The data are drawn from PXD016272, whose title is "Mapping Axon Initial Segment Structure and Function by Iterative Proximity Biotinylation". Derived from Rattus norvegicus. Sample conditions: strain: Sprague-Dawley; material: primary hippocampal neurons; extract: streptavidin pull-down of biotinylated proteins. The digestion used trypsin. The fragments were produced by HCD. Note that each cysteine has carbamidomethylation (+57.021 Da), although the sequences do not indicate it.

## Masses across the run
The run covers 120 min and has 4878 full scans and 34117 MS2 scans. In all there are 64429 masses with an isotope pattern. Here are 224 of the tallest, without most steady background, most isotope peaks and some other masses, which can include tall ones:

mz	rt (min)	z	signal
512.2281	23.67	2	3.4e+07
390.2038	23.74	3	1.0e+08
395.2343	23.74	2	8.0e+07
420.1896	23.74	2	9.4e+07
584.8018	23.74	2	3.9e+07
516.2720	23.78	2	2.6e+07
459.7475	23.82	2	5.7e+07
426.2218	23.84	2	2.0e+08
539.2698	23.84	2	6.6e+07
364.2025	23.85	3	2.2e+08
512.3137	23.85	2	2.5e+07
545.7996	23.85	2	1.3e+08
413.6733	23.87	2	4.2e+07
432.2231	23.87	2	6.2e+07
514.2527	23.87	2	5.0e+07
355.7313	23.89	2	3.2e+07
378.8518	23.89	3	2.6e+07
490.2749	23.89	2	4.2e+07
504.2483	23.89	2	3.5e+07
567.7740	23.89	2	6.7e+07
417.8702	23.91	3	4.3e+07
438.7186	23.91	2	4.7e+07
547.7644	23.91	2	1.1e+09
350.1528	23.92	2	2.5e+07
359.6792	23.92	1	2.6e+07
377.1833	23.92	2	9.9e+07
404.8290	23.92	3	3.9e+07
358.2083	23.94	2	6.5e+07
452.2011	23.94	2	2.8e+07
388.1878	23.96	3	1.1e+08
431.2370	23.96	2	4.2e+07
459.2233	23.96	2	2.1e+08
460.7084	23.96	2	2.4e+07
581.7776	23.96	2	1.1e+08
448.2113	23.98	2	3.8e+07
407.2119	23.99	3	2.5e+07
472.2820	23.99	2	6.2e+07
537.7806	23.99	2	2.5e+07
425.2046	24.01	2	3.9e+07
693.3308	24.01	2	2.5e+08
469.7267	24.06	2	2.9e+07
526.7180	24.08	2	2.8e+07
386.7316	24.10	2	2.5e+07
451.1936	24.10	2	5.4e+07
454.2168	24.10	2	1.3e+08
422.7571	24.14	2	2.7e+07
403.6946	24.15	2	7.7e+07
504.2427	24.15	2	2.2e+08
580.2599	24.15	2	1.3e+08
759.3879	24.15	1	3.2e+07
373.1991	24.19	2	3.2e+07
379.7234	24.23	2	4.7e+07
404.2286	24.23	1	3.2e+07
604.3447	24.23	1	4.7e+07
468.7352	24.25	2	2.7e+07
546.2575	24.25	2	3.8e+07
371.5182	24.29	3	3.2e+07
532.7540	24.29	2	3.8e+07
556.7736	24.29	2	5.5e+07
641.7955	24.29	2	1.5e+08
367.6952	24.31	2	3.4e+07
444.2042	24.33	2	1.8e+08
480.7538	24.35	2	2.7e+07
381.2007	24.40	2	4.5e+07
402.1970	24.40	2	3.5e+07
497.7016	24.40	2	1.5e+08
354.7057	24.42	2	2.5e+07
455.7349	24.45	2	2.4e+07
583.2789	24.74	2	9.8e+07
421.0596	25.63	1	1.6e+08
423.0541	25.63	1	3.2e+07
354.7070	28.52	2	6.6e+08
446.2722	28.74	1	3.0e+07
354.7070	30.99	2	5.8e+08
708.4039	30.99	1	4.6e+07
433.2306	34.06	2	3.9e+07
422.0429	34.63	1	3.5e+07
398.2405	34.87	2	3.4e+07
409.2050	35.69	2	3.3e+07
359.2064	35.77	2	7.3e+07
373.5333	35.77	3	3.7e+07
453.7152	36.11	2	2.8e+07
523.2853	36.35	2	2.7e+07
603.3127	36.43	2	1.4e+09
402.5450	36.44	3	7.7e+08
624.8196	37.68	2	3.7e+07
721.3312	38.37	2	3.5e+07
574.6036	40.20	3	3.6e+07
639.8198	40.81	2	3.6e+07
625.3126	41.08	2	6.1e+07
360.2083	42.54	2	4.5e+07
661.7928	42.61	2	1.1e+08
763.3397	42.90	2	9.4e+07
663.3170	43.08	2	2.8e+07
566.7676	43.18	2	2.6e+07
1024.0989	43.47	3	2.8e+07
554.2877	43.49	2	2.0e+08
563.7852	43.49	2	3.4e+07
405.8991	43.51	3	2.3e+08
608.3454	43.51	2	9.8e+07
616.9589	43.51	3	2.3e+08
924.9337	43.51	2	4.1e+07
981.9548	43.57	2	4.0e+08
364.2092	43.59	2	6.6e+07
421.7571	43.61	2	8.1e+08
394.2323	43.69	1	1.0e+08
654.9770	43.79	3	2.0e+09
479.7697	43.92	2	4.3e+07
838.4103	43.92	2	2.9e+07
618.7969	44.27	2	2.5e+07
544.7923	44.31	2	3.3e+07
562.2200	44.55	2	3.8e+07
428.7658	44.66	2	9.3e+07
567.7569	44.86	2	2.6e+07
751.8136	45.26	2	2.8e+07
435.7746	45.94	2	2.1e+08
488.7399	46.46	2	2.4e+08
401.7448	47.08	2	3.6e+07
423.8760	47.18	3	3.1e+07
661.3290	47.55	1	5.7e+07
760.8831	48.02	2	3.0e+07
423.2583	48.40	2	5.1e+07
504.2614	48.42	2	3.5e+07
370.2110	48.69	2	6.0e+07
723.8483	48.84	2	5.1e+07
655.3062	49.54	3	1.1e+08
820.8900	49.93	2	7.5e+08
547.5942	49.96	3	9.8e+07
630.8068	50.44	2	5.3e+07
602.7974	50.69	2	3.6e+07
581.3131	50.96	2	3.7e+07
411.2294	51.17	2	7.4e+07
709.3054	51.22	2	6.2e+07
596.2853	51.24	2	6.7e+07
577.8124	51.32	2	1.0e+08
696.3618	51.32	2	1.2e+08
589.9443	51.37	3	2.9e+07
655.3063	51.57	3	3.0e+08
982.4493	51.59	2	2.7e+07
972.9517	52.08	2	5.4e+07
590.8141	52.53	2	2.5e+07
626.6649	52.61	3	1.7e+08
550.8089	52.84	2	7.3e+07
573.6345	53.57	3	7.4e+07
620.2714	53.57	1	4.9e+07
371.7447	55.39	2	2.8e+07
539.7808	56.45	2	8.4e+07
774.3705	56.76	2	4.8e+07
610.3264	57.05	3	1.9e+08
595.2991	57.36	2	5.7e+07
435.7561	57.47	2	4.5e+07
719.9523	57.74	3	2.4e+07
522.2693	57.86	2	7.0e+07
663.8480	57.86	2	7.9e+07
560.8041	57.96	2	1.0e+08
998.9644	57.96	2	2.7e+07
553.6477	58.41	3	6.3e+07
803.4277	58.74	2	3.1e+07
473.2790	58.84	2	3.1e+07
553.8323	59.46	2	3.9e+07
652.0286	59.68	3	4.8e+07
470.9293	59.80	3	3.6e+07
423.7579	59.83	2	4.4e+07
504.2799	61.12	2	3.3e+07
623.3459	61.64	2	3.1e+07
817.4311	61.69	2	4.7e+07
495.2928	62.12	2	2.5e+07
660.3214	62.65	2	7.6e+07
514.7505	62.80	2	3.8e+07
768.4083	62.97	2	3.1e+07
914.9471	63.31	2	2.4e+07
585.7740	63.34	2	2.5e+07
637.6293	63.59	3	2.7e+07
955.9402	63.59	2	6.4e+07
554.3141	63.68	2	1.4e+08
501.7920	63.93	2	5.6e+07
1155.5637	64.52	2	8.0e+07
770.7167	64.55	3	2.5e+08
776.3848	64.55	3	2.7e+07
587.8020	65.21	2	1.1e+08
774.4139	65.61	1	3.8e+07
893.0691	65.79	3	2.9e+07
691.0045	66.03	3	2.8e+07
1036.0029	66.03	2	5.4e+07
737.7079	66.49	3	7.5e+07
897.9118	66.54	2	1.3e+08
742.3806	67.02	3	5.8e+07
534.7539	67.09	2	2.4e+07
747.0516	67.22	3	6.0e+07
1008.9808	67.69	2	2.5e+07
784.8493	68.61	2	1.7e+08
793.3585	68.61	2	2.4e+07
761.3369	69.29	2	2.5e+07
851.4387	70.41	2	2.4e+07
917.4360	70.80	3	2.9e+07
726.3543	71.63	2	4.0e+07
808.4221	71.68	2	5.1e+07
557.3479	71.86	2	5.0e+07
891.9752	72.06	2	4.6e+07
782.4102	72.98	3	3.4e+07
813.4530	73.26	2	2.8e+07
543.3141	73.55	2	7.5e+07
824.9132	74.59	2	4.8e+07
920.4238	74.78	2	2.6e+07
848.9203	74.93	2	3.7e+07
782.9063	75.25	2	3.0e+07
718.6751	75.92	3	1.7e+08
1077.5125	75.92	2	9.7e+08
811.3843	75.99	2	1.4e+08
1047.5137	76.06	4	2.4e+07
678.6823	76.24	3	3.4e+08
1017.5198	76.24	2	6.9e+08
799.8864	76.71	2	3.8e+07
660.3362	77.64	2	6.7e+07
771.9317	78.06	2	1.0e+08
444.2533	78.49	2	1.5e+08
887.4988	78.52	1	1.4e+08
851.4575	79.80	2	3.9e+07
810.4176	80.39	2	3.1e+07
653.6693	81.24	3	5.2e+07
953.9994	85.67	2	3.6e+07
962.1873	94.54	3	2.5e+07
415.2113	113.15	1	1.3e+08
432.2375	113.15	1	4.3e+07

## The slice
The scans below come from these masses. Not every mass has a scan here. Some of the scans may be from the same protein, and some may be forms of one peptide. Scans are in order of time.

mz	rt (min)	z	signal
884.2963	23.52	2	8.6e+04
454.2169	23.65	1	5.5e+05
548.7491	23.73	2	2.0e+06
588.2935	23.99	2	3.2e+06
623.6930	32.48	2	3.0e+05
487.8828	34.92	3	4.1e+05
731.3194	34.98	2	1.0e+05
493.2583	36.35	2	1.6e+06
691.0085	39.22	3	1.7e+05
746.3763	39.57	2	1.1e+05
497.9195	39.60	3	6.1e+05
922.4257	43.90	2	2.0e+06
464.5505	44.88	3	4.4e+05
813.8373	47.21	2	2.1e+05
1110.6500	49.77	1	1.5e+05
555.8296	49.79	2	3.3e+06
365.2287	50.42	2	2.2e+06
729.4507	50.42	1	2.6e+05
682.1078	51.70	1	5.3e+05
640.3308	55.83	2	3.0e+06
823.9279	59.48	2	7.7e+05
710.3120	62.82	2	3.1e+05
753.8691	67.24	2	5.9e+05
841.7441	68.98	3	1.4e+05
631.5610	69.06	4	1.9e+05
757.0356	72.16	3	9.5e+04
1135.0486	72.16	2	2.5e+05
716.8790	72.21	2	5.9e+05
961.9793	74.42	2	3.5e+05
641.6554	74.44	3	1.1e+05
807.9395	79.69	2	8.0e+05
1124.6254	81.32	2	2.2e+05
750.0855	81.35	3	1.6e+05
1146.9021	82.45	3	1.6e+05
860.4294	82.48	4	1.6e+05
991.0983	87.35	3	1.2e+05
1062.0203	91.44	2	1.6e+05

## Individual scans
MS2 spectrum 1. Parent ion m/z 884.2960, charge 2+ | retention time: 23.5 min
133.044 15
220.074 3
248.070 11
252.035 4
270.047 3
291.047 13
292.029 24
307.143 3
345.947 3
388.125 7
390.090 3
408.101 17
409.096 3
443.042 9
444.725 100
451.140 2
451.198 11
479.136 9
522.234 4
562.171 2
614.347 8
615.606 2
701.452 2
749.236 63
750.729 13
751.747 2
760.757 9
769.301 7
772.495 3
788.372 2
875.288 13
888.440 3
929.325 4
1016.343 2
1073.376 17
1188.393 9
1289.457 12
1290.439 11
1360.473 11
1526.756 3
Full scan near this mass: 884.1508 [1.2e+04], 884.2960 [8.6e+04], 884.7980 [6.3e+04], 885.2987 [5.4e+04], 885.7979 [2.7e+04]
Candidates, best first:
  CSCATDGSCSCAGSCK (confidence 99%)
Peak annotations: [(408.101, "b3"), (1073.376, "y10"), (133.044, "a1"), (875.288, "parent-H2O^2"), (1289.457, "y12"), (451.198, "y4"), (1360.473, "y13"), (248.070, "b2"), (1188.393, "y11"), (479.136, "b4"), (760.757, "y14^2"), (769.301, "y7"), (929.325, "y8"), (522.234, "y5"), (307.143, "y2"), (220.074, "a2"), (390.090, "b3-H2O"), (751.747, "y14-H2O^2"), (562.171, "b5-H2O"), (451.140, "a4"), (1016.343, "y9")]

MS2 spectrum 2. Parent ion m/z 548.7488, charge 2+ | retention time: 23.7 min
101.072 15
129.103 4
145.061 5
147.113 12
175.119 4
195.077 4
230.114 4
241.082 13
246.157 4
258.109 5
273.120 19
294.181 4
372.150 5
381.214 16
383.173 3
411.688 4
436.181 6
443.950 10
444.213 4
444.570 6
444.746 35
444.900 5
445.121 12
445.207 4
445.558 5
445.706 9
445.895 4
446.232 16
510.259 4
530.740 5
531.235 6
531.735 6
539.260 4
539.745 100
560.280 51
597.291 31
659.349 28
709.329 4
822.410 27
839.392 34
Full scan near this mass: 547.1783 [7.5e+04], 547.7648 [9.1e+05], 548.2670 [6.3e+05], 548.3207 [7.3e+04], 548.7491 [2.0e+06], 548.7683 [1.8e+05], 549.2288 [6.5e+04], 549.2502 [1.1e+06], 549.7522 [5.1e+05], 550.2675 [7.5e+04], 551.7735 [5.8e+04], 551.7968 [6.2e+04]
Candidates, best first:
  QEGGQSESFK (confidence 99%)
Peak annotations: [(539.745, "parent-H2O^2"), (839.392, "y8"), (597.291, "y5"), (273.120, "int. GQS"), (381.214, "y3"), (101.072, "a1"), (241.082, "b2-NH3"), (147.113, "y1"), (372.150, "b4"), (258.109, "b2"), (411.688, "y8-NH3^2"), (510.259, "y4"), (294.181, "y2"), (129.103, "y1-H2O"), (230.114, "a2"), (383.173, "y7-NH3^2")]

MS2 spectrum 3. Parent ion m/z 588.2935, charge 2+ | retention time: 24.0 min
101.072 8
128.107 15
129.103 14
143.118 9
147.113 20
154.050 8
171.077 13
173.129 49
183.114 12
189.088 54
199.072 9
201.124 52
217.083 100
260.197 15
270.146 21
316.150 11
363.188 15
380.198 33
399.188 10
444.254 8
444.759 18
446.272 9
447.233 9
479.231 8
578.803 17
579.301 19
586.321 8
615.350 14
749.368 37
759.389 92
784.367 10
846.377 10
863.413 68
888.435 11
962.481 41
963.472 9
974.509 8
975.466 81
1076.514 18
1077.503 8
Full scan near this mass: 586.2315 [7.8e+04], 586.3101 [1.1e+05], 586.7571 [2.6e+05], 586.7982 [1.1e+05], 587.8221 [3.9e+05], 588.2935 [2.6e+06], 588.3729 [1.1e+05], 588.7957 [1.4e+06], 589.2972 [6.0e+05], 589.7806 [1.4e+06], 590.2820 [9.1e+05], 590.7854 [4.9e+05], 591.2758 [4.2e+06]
Candidates, best first:
  VTSEPEAVSEK (confidence 99%)
Peak annotations: [(217.083, "int. SE"), (759.389, "y7"), (975.466, "y9"), (189.088, "int. TS"), (201.124, "b2"), (173.129, "a2"), (380.198, "y7^2"), (270.146, "b3-H2O"), (147.113, "y1"), (1076.514, "y10"), (363.188, "y3"), (129.103, "y1-H2O"), (171.077, "int. TS-H2O"), (183.114, "b2-H2O"), (316.150, "int. VSE"), (888.435, "y8"), (399.188, "b4-H2O"), (199.072, "int. SE-H2O"), (479.231, "y9-H2O^2")]

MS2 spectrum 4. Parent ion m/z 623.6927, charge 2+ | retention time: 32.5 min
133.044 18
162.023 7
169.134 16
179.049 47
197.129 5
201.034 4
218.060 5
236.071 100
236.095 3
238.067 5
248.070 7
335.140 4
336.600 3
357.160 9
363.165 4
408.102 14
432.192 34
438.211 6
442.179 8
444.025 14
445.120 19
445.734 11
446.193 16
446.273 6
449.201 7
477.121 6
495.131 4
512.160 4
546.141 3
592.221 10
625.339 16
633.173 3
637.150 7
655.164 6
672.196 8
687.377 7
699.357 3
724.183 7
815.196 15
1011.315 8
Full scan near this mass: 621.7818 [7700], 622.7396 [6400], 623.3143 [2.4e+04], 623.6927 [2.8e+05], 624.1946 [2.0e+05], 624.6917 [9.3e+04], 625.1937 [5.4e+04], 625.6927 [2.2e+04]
Candidates, best first:
  SCCSCCPVGC (confidence 99%)
Peak annotations: [(236.071, "y2"), (179.049, "y1"), (432.192, "y4"), (133.044, "imm. C(cam)"), (169.134, "int. PV-CO"), (815.196, "b6"), (408.102, "b3"), (592.221, "y5"), (357.160, "int. CPV"), (1011.315, "b8"), (248.070, "b2"), (637.150, "b5-H2O"), (477.121, "b4-H2O"), (655.164, "b5"), (218.060, "y2-H2O"), (197.129, "int. PV"), (335.140, "y3"), (495.131, "b4")]

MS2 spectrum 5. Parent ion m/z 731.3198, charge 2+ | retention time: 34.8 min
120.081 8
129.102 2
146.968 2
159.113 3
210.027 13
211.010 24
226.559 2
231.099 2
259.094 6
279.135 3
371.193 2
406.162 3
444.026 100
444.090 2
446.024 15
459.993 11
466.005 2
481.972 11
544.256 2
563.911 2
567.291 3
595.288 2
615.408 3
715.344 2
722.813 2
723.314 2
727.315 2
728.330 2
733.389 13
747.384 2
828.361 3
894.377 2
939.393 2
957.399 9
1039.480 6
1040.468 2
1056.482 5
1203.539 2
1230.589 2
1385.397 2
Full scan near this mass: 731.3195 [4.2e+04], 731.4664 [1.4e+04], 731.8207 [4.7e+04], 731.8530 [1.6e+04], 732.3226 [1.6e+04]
Candidates, best first:
  EEFVETCPGEHK (confidence 99%)
Peak annotations: [(957.399, "y8"), (120.081, "imm. F"), (259.094, "b2"), (1056.482, "y9"), (567.291, "y5"), (406.162, "b3"), (828.361, "y7"), (1203.539, "y10"), (723.314, "parent-NH3^2 13C"), (939.393, "y8-H2O"), (722.813, "parent-NH3^2"), (727.315, "y6"), (129.102, "y1-H2O"), (231.099, "a2")]

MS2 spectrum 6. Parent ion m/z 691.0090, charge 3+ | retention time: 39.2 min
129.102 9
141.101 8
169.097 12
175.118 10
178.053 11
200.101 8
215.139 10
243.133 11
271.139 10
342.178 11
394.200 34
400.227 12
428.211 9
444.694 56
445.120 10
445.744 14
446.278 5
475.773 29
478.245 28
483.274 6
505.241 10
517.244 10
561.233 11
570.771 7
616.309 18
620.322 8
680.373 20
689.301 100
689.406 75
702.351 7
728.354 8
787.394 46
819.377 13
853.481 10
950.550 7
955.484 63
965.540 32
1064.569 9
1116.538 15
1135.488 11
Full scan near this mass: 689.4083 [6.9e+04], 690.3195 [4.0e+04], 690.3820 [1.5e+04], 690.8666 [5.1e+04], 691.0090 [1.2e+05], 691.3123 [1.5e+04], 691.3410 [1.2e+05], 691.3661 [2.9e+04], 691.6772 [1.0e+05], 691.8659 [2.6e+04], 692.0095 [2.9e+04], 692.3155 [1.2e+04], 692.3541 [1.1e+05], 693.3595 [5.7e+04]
Candidates, best first:
  VKDMAAPGTSSAPAPTAGNAEK (confidence 60%)
Peak annotations: [(955.484, "y10"), (787.394, "y8"), (394.200, "y8^2"), (478.245, "y10^2"), (616.309, "b6"), (1116.538, "b12"), (129.102, "y1-H2O"), (728.354, "y16^2")]

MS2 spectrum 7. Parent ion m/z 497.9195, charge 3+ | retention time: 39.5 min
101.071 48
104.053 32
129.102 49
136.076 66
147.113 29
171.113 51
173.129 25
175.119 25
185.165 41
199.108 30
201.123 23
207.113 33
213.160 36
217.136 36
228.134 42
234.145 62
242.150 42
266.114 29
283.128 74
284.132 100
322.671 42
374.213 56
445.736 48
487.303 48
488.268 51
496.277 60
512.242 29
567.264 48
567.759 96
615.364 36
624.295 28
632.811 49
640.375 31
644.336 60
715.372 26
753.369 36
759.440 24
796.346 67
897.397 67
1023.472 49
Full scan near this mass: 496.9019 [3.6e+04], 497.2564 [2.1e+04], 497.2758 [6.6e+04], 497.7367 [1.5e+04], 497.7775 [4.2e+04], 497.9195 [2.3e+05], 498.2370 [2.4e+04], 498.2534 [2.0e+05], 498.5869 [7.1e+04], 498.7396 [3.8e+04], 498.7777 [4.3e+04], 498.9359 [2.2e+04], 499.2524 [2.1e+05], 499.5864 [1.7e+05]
Candidates, best first:
  AGVIQTSTEHSFSK (confidence 90%)
Peak annotations: [(567.759, "y10-NH3^2"), (234.145, "y2"), (1023.472, "y9"), (632.811, "y11^2"), (129.102, "y1-H2O"), (567.264, "y10-H2O^2"), (101.071, "a2"), (228.134, "b3"), (147.113, "y1"), (512.242, "y9^2"), (624.295, "y11-NH3^2")]

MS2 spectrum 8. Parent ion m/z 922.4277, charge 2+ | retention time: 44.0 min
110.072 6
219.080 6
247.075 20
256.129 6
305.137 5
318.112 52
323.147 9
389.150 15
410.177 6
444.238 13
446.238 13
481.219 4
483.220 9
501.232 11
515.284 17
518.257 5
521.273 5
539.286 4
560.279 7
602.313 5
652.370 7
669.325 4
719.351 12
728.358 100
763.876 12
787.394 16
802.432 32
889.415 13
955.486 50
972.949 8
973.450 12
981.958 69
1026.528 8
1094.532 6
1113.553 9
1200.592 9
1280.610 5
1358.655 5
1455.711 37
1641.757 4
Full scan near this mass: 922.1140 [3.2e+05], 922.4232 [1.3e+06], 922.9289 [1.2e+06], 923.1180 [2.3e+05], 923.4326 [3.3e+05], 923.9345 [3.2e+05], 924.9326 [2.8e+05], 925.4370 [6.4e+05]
Candidates, best first:
  DMAAPGTSSAPAPTAGNAEK (confidence 99%)
Peak annotations: [(728.358, "y16^2"), (318.112, "b3"), (955.486, "y10"), (1455.711, "y16"), (247.075, "b2"), (787.394, "y8"), (389.150, "b4"), (763.876, "y17^2"), (719.351, "y16-H2O^2"), (501.232, "y5-NH3"), (1200.592, "y13"), (1113.553, "y12"), (1026.528, "y11"), (219.080, "a2"), (256.129, "int. PGT"), (518.257, "y5"), (1358.655, "y15")]

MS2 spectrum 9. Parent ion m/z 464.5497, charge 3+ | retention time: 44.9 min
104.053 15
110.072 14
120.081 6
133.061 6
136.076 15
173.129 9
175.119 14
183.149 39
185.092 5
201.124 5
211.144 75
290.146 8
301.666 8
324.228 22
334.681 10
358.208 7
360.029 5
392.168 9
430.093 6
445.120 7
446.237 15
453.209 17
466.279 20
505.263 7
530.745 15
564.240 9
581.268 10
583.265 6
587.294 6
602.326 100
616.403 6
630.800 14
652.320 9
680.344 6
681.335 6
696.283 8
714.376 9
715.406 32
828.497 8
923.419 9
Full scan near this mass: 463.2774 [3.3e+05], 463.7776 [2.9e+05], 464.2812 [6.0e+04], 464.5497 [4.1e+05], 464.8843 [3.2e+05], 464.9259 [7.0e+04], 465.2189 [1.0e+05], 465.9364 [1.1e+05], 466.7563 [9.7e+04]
Candidates, best first:
  MSLHGGIDQYDR (confidence 99%)
Peak annotations: [(453.209, "y3"), (136.076, "imm. Y"), (104.053, "imm. M"), (530.745, "y9^2"), (110.072, "imm. H"), (630.800, "y11^2"), (175.119, "y1"), (581.268, "y4"), (564.240, "y4-NH3"), (923.419, "y8"), (290.146, "y2"), (583.265, "b6")]

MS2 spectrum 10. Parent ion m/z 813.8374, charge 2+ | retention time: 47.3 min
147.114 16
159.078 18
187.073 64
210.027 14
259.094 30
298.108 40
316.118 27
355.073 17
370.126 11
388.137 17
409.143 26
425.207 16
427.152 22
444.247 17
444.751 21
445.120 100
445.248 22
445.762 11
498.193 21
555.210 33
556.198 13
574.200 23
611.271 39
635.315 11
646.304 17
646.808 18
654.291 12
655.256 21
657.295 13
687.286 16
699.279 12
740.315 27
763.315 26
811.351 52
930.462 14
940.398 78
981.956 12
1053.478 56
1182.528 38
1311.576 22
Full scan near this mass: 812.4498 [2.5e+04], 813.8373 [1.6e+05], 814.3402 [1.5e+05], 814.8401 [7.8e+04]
Candidates, best first:
  GEEEEIEAEGEYDK (confidence 99%)
Peak annotations: [(940.398, "y8"), (187.073, "b2"), (1053.478, "y9"), (811.351, "y7"), (298.108, "b3-H2O"), (611.271, "y5"), (1182.528, "y10"), (259.094, "int. EE"), (316.118, "b3"), (740.315, "y6"), (574.200, "b5"), (427.152, "b4-H2O"), (1311.576, "y11"), (159.078, "a2"), (388.137, "int. EEE"), (687.286, "b6"), (425.207, "y3"), (147.114, "y1"), (556.198, "b5-H2O"), (370.126, "int. EEE-H2O")]

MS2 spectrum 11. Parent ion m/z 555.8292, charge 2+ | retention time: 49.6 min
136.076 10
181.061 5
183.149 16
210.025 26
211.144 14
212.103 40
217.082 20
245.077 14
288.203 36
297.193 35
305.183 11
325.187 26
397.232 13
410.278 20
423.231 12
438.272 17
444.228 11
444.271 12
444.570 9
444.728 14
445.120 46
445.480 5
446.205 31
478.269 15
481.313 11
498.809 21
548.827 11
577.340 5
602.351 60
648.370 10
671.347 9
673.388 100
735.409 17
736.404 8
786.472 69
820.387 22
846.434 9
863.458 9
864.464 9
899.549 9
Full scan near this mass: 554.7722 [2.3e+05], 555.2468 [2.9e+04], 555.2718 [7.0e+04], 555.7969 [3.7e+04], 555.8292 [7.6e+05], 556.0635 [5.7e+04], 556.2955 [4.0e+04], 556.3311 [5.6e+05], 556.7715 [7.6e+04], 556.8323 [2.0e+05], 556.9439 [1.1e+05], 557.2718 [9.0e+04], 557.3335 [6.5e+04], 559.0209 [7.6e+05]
Candidates, best first:
  GGPLLAPTVSAK (confidence 99%)
Peak annotations: [(673.388, "y7"), (786.472, "y8"), (602.351, "y6"), (212.103, "b3"), (297.193, "a4"), (325.187, "b4"), (498.809, "y10^2"), (410.278, "a5"), (438.272, "b5"), (183.149, "int. PL-CO"), (211.144, "int. PL"), (305.183, "y3"), (899.549, "y9")]
Likely interfering peptide: DEQSAVSMLK (2+), giving b2 245.077, y4 478.269, y5 577.340, y6 648.370, y7 735.409

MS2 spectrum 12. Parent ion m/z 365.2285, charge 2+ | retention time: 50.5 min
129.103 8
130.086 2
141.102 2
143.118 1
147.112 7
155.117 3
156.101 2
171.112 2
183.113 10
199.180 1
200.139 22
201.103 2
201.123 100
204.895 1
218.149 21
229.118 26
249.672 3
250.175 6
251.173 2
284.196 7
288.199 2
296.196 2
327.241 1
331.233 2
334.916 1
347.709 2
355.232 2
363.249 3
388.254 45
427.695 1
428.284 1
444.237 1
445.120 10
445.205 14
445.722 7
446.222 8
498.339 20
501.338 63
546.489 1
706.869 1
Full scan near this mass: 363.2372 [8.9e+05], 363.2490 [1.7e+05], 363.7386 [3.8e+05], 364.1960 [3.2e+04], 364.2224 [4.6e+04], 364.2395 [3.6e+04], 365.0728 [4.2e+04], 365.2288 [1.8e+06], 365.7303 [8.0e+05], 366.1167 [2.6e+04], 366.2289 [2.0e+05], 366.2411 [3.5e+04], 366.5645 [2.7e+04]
Candidates, best first:
  DLIGIAK (confidence 95%)
Peak annotations: [(201.123, "a2"), (501.338, "y5"), (388.254, "y4"), (229.118, "b2"), (200.139, "y2-H2O"), (218.149, "y2"), (129.103, "y1-H2O"), (147.112, "y1"), (284.196, "int. LIG"), (331.233, "y3"), (251.173, "y5^2"), (130.086, "y1-NH3"), (355.232, "int. IGIA"), (171.112, "int. IG"), (143.118, "int. IG-CO")]

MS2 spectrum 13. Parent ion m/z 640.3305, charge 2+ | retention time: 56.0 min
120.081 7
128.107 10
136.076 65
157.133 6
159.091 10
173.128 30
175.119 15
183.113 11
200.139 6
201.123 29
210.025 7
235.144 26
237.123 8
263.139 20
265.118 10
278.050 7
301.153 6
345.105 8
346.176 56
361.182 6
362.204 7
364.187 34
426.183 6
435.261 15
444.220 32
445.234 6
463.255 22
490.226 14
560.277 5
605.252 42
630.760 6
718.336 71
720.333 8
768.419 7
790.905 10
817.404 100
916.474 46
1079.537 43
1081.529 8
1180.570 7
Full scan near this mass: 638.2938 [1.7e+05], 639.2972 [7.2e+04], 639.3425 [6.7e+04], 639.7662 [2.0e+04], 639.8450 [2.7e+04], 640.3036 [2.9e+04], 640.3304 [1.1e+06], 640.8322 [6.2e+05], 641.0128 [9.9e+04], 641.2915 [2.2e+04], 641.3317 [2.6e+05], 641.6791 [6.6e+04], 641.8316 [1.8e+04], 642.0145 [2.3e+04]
Candidates, best first:
  VTYVVLDEADR (confidence 99%)
Peak annotations: [(817.404, "y7"), (718.336, "y6"), (136.076, "imm. Y"), (346.176, "b3-H2O"), (916.474, "y8"), (1079.537, "y9"), (605.252, "y5"), (364.187, "b3"), (173.128, "a2"), (201.123, "b2"), (235.144, "int. YV-CO"), (463.255, "b4"), (263.139, "int. YV"), (435.261, "a4"), (175.119, "y1"), (490.226, "y4"), (183.113, "b2-H2O"), (265.118, "int. TY"), (237.123, "int. TY-CO"), (361.182, "y3")]

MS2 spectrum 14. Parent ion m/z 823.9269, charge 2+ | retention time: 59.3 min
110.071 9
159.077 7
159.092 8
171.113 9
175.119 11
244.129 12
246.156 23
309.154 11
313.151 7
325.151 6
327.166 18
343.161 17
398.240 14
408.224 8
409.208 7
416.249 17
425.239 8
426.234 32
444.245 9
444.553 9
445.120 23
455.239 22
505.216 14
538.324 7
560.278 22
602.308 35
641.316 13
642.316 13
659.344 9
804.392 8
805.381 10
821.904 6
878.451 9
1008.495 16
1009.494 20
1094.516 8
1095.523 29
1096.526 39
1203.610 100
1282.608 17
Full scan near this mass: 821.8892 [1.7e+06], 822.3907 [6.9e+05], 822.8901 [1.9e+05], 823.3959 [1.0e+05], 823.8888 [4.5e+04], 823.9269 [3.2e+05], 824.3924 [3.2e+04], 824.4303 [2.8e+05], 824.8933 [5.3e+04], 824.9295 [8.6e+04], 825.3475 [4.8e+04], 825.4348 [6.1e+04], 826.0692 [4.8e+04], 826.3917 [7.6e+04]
Candidates, best first:
  GLSSVPEVAEVETTTK (confidence 60%)
Peak annotations: [(1203.610, "y11"), (602.308, "y11^2"), (426.234, "b5-H2O"), (327.166, "b4-H2O"), (416.249, "a5"), (171.113, "b2"), (878.451, "y8"), (444.245, "b5"), (425.239, "int. VPEV")]

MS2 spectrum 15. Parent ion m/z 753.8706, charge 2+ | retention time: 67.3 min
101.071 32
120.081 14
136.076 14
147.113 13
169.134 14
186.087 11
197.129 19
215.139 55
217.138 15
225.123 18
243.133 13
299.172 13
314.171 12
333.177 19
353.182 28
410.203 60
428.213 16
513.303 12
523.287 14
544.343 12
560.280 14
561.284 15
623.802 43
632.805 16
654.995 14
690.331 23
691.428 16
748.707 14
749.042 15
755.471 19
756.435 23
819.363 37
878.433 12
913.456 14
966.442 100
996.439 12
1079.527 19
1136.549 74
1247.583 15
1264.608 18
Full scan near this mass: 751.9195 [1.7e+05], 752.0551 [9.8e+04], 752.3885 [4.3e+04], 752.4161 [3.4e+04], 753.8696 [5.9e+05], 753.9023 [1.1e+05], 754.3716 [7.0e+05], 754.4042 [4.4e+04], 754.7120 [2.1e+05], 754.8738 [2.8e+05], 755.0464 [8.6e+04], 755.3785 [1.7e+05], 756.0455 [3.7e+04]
Candidates, best first:
  EIQGLFEEDIADK (confidence 99%)
Peak annotations: [(966.442, "y8"), (1136.549, "y10"), (410.203, "b4-H2O"), (215.139, "a2"), (623.802, "y11-H2O^2"), (101.071, "imm. Q"), (353.182, "b3-H2O"), (690.331, "y6"), (333.177, "y3"), (1079.527, "y9"), (225.123, "b2-H2O"), (1264.608, "y11"), (632.805, "y11^2"), (428.213, "b4"), (561.284, "y5"), (1247.583, "y11-NH3"), (523.287, "b5-H2O"), (120.081, "imm. F"), (147.113, "y1"), (299.172, "int. IQG"), (243.133, "b2"), (186.087, "int. QG")]

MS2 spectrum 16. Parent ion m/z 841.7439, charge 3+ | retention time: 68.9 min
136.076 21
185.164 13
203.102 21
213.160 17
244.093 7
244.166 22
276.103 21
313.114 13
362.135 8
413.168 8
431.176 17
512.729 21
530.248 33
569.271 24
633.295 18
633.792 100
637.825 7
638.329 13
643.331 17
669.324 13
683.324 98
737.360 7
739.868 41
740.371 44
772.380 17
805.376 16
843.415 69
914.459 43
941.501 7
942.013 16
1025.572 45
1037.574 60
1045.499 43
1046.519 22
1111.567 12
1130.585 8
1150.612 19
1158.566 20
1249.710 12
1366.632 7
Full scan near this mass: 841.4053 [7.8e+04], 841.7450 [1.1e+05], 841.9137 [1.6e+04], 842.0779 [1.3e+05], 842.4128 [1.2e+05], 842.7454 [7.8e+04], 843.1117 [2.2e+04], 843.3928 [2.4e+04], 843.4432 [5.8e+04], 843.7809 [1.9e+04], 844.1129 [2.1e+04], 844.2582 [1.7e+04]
Candidates, best first:
  RPYPHDEELEVLMAAEAQAEPK (confidence 90%)
Peak annotations: [(633.792, "b10^2"), (683.324, "b11^2"), (843.415, "y8"), (740.371, "b12^2 13C"), (1045.499, "y10"), (914.459, "y9"), (739.868, "b12^2"), (569.271, "b9^2"), (244.166, "y2"), (512.729, "b8^2"), (136.076, "imm. Y"), (772.380, "y7"), (213.160, "int. VL"), (185.164, "int. VL-CO")]

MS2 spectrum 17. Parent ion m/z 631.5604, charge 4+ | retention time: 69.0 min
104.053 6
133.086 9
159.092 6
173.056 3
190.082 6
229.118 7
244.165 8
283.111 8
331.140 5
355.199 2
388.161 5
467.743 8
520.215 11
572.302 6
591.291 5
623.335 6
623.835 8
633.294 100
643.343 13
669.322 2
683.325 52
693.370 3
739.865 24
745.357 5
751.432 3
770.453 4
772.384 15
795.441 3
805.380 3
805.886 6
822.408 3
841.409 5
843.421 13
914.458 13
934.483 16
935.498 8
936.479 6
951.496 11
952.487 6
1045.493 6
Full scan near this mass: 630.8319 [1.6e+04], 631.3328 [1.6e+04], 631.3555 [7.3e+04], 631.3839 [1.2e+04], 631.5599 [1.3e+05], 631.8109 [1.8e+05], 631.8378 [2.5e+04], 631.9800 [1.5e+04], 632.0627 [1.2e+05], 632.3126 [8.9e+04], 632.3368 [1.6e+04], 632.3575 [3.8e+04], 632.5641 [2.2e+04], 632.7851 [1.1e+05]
Same neutral mass as scan 16, at another charge and at about the same time. Recurring here: that scan's b11^2, b12^2, y2, y7, y8, y9 and y10.
Candidates, best first:
  RPYPHDEELEVLMAAEAQAEPK (confidence 90%)
Peak annotations: [(683.325, "b11^2"), (739.865, "b12^2"), (772.384, "y7"), (843.421, "y8"), (914.458, "y9"), (643.343, "y6"), (244.165, "y2"), (104.053, "imm. M"), (1045.493, "y10"), (572.302, "y5"), (805.380, "b13^2"), (355.199, "y3-H2O")]

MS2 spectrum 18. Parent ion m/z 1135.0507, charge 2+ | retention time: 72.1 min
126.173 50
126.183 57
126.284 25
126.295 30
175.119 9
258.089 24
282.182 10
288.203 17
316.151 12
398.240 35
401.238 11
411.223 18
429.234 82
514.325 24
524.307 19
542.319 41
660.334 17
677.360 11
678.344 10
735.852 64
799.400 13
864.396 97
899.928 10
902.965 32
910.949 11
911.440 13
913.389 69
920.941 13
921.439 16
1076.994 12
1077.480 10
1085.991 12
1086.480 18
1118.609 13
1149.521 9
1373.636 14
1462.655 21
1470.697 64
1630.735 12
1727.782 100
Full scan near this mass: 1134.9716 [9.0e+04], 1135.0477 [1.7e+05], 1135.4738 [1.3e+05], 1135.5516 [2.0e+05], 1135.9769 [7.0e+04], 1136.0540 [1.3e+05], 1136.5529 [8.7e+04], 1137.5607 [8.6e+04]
Candidates, best first:
  LSVEIPCPPPVSEADSSIDEK (confidence 90%)
Peak annotations: [(1727.782, "y16"), (864.396, "y8"), (429.234, "b4"), (735.852, "y14^2"), (1470.697, "y14"), (542.319, "b5"), (258.089, "int. PC"), (514.325, "a5"), (524.307, "b5-H2O"), (411.223, "b4-H2O"), (921.439, "y17^2 13C"), (1373.636, "y13"), (920.941, "y17^2"), (799.400, "b7"), (316.151, "int. SVE"), (1630.735, "y15"), (401.238, "a4"), (282.182, "b3-H2O")]

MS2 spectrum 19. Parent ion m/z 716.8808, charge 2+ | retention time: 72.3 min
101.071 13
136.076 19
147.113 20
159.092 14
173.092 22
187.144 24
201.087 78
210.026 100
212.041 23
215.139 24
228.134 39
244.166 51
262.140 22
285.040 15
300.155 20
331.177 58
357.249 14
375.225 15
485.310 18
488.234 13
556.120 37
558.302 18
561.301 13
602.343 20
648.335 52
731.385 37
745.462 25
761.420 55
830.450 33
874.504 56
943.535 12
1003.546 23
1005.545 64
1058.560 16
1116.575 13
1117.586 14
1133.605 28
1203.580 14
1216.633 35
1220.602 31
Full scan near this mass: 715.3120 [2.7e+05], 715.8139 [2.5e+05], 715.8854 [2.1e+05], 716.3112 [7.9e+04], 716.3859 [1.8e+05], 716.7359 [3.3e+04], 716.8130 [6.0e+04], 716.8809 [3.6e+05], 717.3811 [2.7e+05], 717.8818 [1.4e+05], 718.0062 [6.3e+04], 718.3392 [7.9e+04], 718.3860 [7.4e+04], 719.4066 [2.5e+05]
Candidates, best first:
  AEVQMEFIQLPK (confidence 99%)
Peak annotations: [(201.087, "b2"), (1005.545, "y8"), (874.504, "y7"), (244.166, "y2"), (1133.605, "y9"), (745.462, "y6"), (173.092, "a2"), (300.155, "b3"), (147.113, "y1"), (558.302, "y9-H2O^2"), (485.310, "y4"), (1117.586, "y9-NH3 13C"), (357.249, "y3"), (1116.575, "y9-NH3"), (101.071, "imm. Q")]

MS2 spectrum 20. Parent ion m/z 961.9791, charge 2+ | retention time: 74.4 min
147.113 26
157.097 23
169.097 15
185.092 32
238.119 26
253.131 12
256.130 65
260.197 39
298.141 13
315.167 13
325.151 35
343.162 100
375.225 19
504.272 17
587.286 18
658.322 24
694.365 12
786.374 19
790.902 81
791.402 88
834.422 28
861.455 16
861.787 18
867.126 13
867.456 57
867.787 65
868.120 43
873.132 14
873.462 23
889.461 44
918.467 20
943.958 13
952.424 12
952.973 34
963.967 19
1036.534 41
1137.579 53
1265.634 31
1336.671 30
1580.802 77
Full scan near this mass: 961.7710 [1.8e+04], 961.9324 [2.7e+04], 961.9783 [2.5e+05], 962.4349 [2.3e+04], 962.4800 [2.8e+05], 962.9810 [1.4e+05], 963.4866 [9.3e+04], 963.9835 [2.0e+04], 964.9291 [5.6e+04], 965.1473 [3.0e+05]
Candidates, best first:
  SPASPFAQTFGTNLEDIK (confidence 99%)
Peak annotations: [(343.162, "b4"), (791.402, "y14^2 13C"), (790.902, "y14^2"), (1580.802, "y14"), (256.130, "b3"), (1137.579, "y10"), (889.461, "y8"), (1036.534, "y9"), (260.197, "y2"), (325.151, "b4-H2O"), (952.973, "parent-H2O^2"), (185.092, "b2"), (1265.634, "y11"), (1336.671, "y12"), (834.422, "y15^2"), (238.119, "b3-H2O"), (147.113, "y1"), (658.322, "b7"), (157.097, "a2"), (918.467, "y17^2"), (375.225, "y3"), (786.374, "b8"), (587.286, "b6"), (504.272, "y4"), (169.097, "int. PA"), (315.167, "a4")]

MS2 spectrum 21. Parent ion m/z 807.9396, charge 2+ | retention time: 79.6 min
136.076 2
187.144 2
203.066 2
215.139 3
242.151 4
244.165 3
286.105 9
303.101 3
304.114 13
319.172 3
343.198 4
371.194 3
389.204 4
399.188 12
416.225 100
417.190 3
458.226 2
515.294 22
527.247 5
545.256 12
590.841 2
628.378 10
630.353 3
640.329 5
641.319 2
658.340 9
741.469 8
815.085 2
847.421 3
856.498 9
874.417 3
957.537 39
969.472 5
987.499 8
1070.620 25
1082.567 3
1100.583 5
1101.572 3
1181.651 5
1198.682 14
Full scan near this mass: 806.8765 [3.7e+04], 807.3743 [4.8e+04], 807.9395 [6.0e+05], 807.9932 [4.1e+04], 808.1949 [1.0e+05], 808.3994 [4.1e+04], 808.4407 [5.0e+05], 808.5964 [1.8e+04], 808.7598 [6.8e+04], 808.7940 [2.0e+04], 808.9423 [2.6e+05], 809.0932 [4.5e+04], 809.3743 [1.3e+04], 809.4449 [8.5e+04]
Candidates, best first:
  SDTLQITDLLVPGSR (confidence 99%)
Peak annotations: [(416.225, "y4"), (957.537, "y9"), (1070.620, "y10"), (515.294, "y5"), (1198.682, "y11"), (304.114, "b3"), (399.188, "b4-H2O"), (545.256, "b5"), (628.378, "y6"), (658.340, "b6"), (286.105, "b3-H2O"), (987.499, "b9"), (1100.583, "b10"), (1181.651, "b11-H2O"), (527.247, "b5-H2O"), (640.329, "b6-H2O"), (242.151, "int. LQ"), (343.198, "int. TLQ"), (874.417, "b8"), (1082.567, "b10-H2O"), (319.172, "y3"), (215.139, "int. TL"), (590.841, "y11-H2O^2"), (641.319, "b6-NH3"), (203.066, "b2"), (458.226, "int. DTLQ"), (187.144, "int. TL-CO")]

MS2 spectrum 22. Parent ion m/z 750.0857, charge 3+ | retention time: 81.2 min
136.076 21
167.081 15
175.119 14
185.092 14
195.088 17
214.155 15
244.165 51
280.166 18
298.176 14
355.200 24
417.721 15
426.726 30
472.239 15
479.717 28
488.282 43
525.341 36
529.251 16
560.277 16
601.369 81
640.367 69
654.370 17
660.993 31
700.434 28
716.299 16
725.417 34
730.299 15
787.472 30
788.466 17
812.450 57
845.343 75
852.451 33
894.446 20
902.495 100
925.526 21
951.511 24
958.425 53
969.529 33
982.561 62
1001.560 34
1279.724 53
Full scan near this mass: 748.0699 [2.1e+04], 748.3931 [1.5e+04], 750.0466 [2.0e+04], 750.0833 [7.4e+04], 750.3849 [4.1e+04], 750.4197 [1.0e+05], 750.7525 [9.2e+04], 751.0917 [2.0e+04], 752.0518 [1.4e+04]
Candidates, best first:
  QITEPSITVPSIGLSAEPLAPK (confidence 90%)
Peak annotations: [(640.367, "y13^2"), (982.561, "y10"), (812.450, "y8"), (1279.724, "y13"), (244.165, "y2"), (525.341, "y5"), (725.417, "y7"), (969.529, "b9"), (852.451, "b8-H2O"), (355.200, "int. PSIG"), (951.511, "b9-H2O"), (925.526, "y9"), (788.466, "y16-NH3^2"), (654.370, "y6"), (167.081, "int. PS-H2O"), (472.239, "b4"), (214.155, "a2"), (298.176, "y3-NH3"), (185.092, "int. PS")]

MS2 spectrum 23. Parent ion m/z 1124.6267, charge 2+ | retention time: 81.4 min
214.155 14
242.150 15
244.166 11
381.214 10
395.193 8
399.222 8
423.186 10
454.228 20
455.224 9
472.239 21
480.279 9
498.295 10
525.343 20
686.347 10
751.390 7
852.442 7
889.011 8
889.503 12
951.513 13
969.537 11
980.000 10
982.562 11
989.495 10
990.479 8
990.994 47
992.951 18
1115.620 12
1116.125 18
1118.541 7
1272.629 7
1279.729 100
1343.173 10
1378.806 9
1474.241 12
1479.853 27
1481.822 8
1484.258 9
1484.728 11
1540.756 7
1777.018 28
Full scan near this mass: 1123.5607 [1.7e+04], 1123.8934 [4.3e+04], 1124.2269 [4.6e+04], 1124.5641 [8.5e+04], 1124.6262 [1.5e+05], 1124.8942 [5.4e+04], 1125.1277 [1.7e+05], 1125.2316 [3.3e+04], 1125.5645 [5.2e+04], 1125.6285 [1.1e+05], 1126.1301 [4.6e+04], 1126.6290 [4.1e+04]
Same neutral mass as scan 22, at another charge and at about the same time. Shared peaks include scan 22's b4, b9, y2, y5, y10 and y13.
Candidates, best first:
  QITEPSITVPSIGLSAEPLAPK (confidence 90%)
Peak annotations: [(1279.729, "y13"), (1777.018, "y18"), (1479.853, "y15"), (472.239, "b4"), (454.228, "b4-H2O"), (525.343, "y5"), (1116.125, "parent-NH3^2"), (242.150, "b2"), (214.155, "a2"), (951.513, "b9-H2O"), (1115.620, "parent-H2O^2"), (982.562, "y10"), (969.537, "b9"), (244.166, "y2"), (498.295, "int. PSITV"), (1378.806, "y14"), (889.011, "y18^2"), (751.390, "b7-H2O"), (852.442, "b8-H2O")]

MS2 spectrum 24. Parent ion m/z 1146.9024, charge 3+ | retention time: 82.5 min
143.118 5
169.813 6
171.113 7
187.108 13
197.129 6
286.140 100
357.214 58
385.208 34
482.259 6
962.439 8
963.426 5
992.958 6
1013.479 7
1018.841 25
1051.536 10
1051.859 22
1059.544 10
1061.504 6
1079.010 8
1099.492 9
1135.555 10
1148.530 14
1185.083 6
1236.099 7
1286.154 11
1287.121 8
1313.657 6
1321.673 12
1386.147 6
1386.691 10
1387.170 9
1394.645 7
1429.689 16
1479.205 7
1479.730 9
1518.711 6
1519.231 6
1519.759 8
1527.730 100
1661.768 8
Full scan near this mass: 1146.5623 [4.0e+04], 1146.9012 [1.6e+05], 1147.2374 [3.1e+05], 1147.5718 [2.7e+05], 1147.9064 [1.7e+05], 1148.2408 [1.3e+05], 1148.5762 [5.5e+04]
Candidates, best first:
  VADVPVSEATTVLGDVHSPAVEGFVGENISGEEK (confidence 90%)
Peak annotations: [(286.140, "b3"), (1527.730, "y30^2"), (357.214, "a4"), (385.208, "b4"), (1051.859, "y31^3"), (1429.689, "y28^2"), (187.108, "int. VS"), (1321.673, "y26^2"), (1286.154, "y25^2"), (1135.555, "y22^2"), (962.439, "y9"), (1079.010, "y21^2"), (1479.205, "y29^2"), (1394.645, "y13"), (171.113, "b2"), (197.129, "int. VP"), (1519.231, "y30-NH3^2"), (482.259, "b5"), (1185.083, "y23^2"), (1386.147, "y27^2"), (1061.504, "y10"), (143.118, "a2")]

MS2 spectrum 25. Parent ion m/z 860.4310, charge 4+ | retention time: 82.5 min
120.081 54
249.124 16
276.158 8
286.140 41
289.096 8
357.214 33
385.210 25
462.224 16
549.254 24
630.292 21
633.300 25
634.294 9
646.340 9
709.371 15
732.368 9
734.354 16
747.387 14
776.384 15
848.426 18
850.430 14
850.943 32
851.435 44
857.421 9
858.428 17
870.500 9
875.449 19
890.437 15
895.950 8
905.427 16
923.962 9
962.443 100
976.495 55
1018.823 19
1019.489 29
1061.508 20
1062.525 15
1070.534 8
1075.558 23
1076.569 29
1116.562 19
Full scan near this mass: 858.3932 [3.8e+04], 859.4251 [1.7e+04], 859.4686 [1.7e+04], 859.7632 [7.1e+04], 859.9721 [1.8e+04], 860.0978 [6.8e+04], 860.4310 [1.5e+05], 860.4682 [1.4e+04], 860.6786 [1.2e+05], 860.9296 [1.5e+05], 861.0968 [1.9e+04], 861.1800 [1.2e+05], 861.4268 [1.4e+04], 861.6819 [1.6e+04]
The same neutral mass as scan 24, at another charge and at about the same time. Shared peaks include that scan's b3, b4, y9 and y10.
Candidates, best first:
  VADVPVSEATTVLGDVHSPAVEGFVGENISGEEK (confidence 90%)
Peak annotations: [(962.443, "y9"), (120.081, "imm. F"), (286.140, "b3"), (357.214, "a4"), (385.210, "b4"), (633.300, "y12^2"), (549.254, "y5"), (1061.508, "y10"), (1018.823, "y30^3"), (905.427, "y8"), (462.224, "y4"), (776.384, "y7"), (850.430, "b9-H2O"), (276.158, "y2"), (1070.534, "b11")]
Likely interfering peptide: AGCIEVQVQSLDTTVTQTAEAVEK (3+), giving b3 289.096, b6 630.292, y6 646.340, y7 747.387, b8 857.421, y8 875.449, y9 976.495

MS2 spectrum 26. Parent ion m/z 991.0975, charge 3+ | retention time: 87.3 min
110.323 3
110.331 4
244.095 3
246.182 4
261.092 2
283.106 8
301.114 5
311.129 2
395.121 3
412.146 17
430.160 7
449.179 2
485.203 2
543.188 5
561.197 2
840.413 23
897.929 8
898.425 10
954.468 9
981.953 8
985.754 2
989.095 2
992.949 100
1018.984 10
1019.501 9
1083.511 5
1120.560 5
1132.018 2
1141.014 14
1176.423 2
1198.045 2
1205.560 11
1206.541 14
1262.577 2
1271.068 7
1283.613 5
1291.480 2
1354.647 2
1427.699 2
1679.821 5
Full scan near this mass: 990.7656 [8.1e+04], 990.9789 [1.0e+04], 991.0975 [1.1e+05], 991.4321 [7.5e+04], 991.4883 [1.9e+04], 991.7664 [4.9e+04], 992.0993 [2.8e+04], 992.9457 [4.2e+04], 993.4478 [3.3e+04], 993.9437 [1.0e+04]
Candidates, best first:
  EGNEMEDEELDPLDAYMEEVKEEVK isolated at M+1 (confidence 99%)
Peak annotations: [(840.413, "y14^2"), (412.146, "b4-H2O"), (1141.014, "y19^2"), (1205.560, "y20^2"), (898.425, "y15^2 13C"), (1018.984, "y17^2"), (954.468, "y16^2"), (897.929, "y15^2"), (283.106, "b3-H2O"), (430.160, "b4"), (1271.068, "y21^2"), (1120.560, "y9"), (1083.511, "y18^2"), (301.114, "b3"), (543.188, "b5-H2O"), (1283.613, "y10"), (1679.821, "y14"), (246.182, "y2"), (244.095, "int. NE"), (1291.480, "b11"), (1132.018, "y19-H2O^2"), (1354.647, "y11"), (261.092, "int. EM"), (561.197, "b5"), (1176.423, "b10"), (1262.577, "y21-NH3^2")]

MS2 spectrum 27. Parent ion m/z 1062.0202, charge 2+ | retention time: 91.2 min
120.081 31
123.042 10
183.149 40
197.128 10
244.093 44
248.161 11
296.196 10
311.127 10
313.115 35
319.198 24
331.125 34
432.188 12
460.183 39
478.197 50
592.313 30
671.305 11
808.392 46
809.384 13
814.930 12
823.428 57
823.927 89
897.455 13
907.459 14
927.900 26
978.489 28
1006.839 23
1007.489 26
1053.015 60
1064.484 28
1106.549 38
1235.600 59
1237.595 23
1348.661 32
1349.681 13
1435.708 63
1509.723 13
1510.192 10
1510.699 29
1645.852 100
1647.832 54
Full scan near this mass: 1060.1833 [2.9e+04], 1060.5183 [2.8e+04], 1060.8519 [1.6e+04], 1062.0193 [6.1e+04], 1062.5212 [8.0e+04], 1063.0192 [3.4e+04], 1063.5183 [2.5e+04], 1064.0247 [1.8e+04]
Candidates, best first:
  QDSFPISLEQAVTDAAMATK (confidence 99%)
Peak annotations: [(1645.852, "y16"), (823.927, "y16^2 13C"), (1435.708, "y14"), (1053.015, "parent-H2O^2"), (1235.600, "y12"), (823.428, "y16^2"), (478.197, "b4"), (808.392, "y8"), (244.093, "b2"), (460.183, "b4-H2O"), (1106.549, "y11"), (313.115, "b3-H2O"), (331.125, "b3"), (1348.661, "y13"), (120.081, "imm. F"), (592.313, "y6"), (978.489, "y10"), (319.198, "y3"), (907.459, "y9"), (671.305, "b6-NH3"), (248.161, "y2")]

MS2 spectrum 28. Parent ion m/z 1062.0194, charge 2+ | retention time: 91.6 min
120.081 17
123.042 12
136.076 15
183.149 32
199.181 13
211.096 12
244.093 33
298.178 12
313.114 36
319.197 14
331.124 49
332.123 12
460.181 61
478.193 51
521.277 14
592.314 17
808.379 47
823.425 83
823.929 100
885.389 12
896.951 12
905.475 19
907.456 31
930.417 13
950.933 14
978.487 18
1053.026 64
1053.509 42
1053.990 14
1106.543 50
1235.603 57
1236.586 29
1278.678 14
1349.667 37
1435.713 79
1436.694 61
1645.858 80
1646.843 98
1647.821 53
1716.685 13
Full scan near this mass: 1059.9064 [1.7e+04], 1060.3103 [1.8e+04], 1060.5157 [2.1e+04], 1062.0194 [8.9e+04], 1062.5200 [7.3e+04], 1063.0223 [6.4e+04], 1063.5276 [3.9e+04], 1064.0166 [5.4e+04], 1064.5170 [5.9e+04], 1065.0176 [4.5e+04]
The same precursor as scan 27 and at about the same time. Shared peaks include that scan's y8, y9, y10, y11, y12, y14, y16 and y16^2.
Candidates, best first:
  QDSFPISLEQAVTDAAMATK (confidence 98%)
Peak annotations: [(823.929, "y16^2 13C"), (823.425, "y16^2"), (1645.858, "y16"), (1435.713, "y14"), (1053.026, "parent-H2O^2"), (460.181, "b4-H2O"), (1235.603, "y12"), (478.193, "b4"), (1106.543, "y11"), (331.124, "b3"), (808.379, "y8"), (1053.509, "parent-NH3^2"), (313.114, "b3-H2O"), (244.093, "b2"), (907.456, "y9"), (978.487, "y10"), (120.081, "imm. F"), (592.314, "y6"), (319.197, "y3"), (521.277, "y5"), (298.178, "int. PIS"), (896.951, "y17^2")]

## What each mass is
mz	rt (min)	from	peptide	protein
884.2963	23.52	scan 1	CSCATDGSCSCAGSCK	Mt2
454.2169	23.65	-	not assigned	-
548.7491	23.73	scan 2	QEGGQSESFK	Ddx46
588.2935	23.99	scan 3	VTSEPEAVSEK	Map2
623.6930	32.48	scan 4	SCCSCCPVGC	Mt2 (or a close relative)
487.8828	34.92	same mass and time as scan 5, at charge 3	EEFVETCPGEHK	Map2
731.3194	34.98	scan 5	EEFVETCPGEHK	Map2
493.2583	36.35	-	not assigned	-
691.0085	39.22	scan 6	VKDMAAPGTSSAPAPTAGNAEK (uncertain)	Ddx46, if the peptide is right
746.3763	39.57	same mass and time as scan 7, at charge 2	AGVIQTSTEHSFSK	a variant or close relative of Map2
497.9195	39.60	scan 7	AGVIQTSTEHSFSK	a variant or close relative of Map2
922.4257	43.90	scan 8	DMAAPGTSSAPAPTAGNAEK	Ddx46
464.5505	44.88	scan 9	MSLHGGIDQYDR	Ddx46
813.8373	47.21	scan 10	GEEEEIEAEGEYDK	Map2
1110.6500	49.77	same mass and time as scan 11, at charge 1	GGPLLAPTVSAK	Ddx46
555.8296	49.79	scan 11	GGPLLAPTVSAK	Ddx46
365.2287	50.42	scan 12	DLIGIAK	Ddx46
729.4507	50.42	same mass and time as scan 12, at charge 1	DLIGIAK	Ddx46
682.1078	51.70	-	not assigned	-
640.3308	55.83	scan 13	VTYVVLDEADR	Ddx46
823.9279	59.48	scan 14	GLSSVPEVAEVETTTK (uncertain)	Map2, if the peptide is right
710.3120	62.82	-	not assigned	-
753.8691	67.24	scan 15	EIQGLFEEDIADK	Map2
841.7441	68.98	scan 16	RPYPHDEELEVLMAAEAQAEPK	Map2
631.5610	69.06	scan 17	RPYPHDEELEVLMAAEAQAEPK	Map2
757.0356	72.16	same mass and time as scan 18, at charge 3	LSVEIPCPPPVSEADSSIDEK	Map2
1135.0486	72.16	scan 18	LSVEIPCPPPVSEADSSIDEK	Map2
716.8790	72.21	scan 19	AEVQMEFIQLPK	Map2
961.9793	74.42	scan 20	SPASPFAQTFGTNLEDIK	Map2
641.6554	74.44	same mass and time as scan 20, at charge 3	SPASPFAQTFGTNLEDIK	Map2
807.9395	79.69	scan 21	SDTLQITDLLVPGSR	Map2
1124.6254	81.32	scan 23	QITEPSITVPSIGLSAEPLAPK	Map2
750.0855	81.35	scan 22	QITEPSITVPSIGLSAEPLAPK	Map2
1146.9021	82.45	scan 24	VADVPVSEATTVLGDVHSPAVEGFVGENISGEEK	Map2
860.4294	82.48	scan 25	VADVPVSEATTVLGDVHSPAVEGFVGENISGEEK	Map2
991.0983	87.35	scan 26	EGNEMEDEELDPLDAYMEEVKEEVK isolated at M+1	Ddx46
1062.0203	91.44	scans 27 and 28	QDSFPISLEQAVTDAAMATK	Map2

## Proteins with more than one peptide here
- Scans 1 and 4: 2 peptides of Metallothionein-2 (Mt2, P04355). These scans cover residues 5-20 and 32-41 of its 61 residues. 1 of the peptides could also come from a close relative.
- Scans 2, 8, 9, 11, 12, 13 and 26: 7 peptides of Probable ATP-dependent RNA helicase DDX46 (Ddx46, Q62780). These scans cover residues 216-240, 411-417, 523-533, 647-658, 829-848, 884-895 and 922-931 of its 1032 residues. Scan 6 may belong here too.
- Scans 3, 5, 7, 10, 15, 16, 17, 18, 19, 20, 21, 22, 23, 24, 25, 27 and 28: 13 peptides of Microtubule-associated protein 2 (Map2, P15146) or of its close relatives. Scan 14 may belong here too.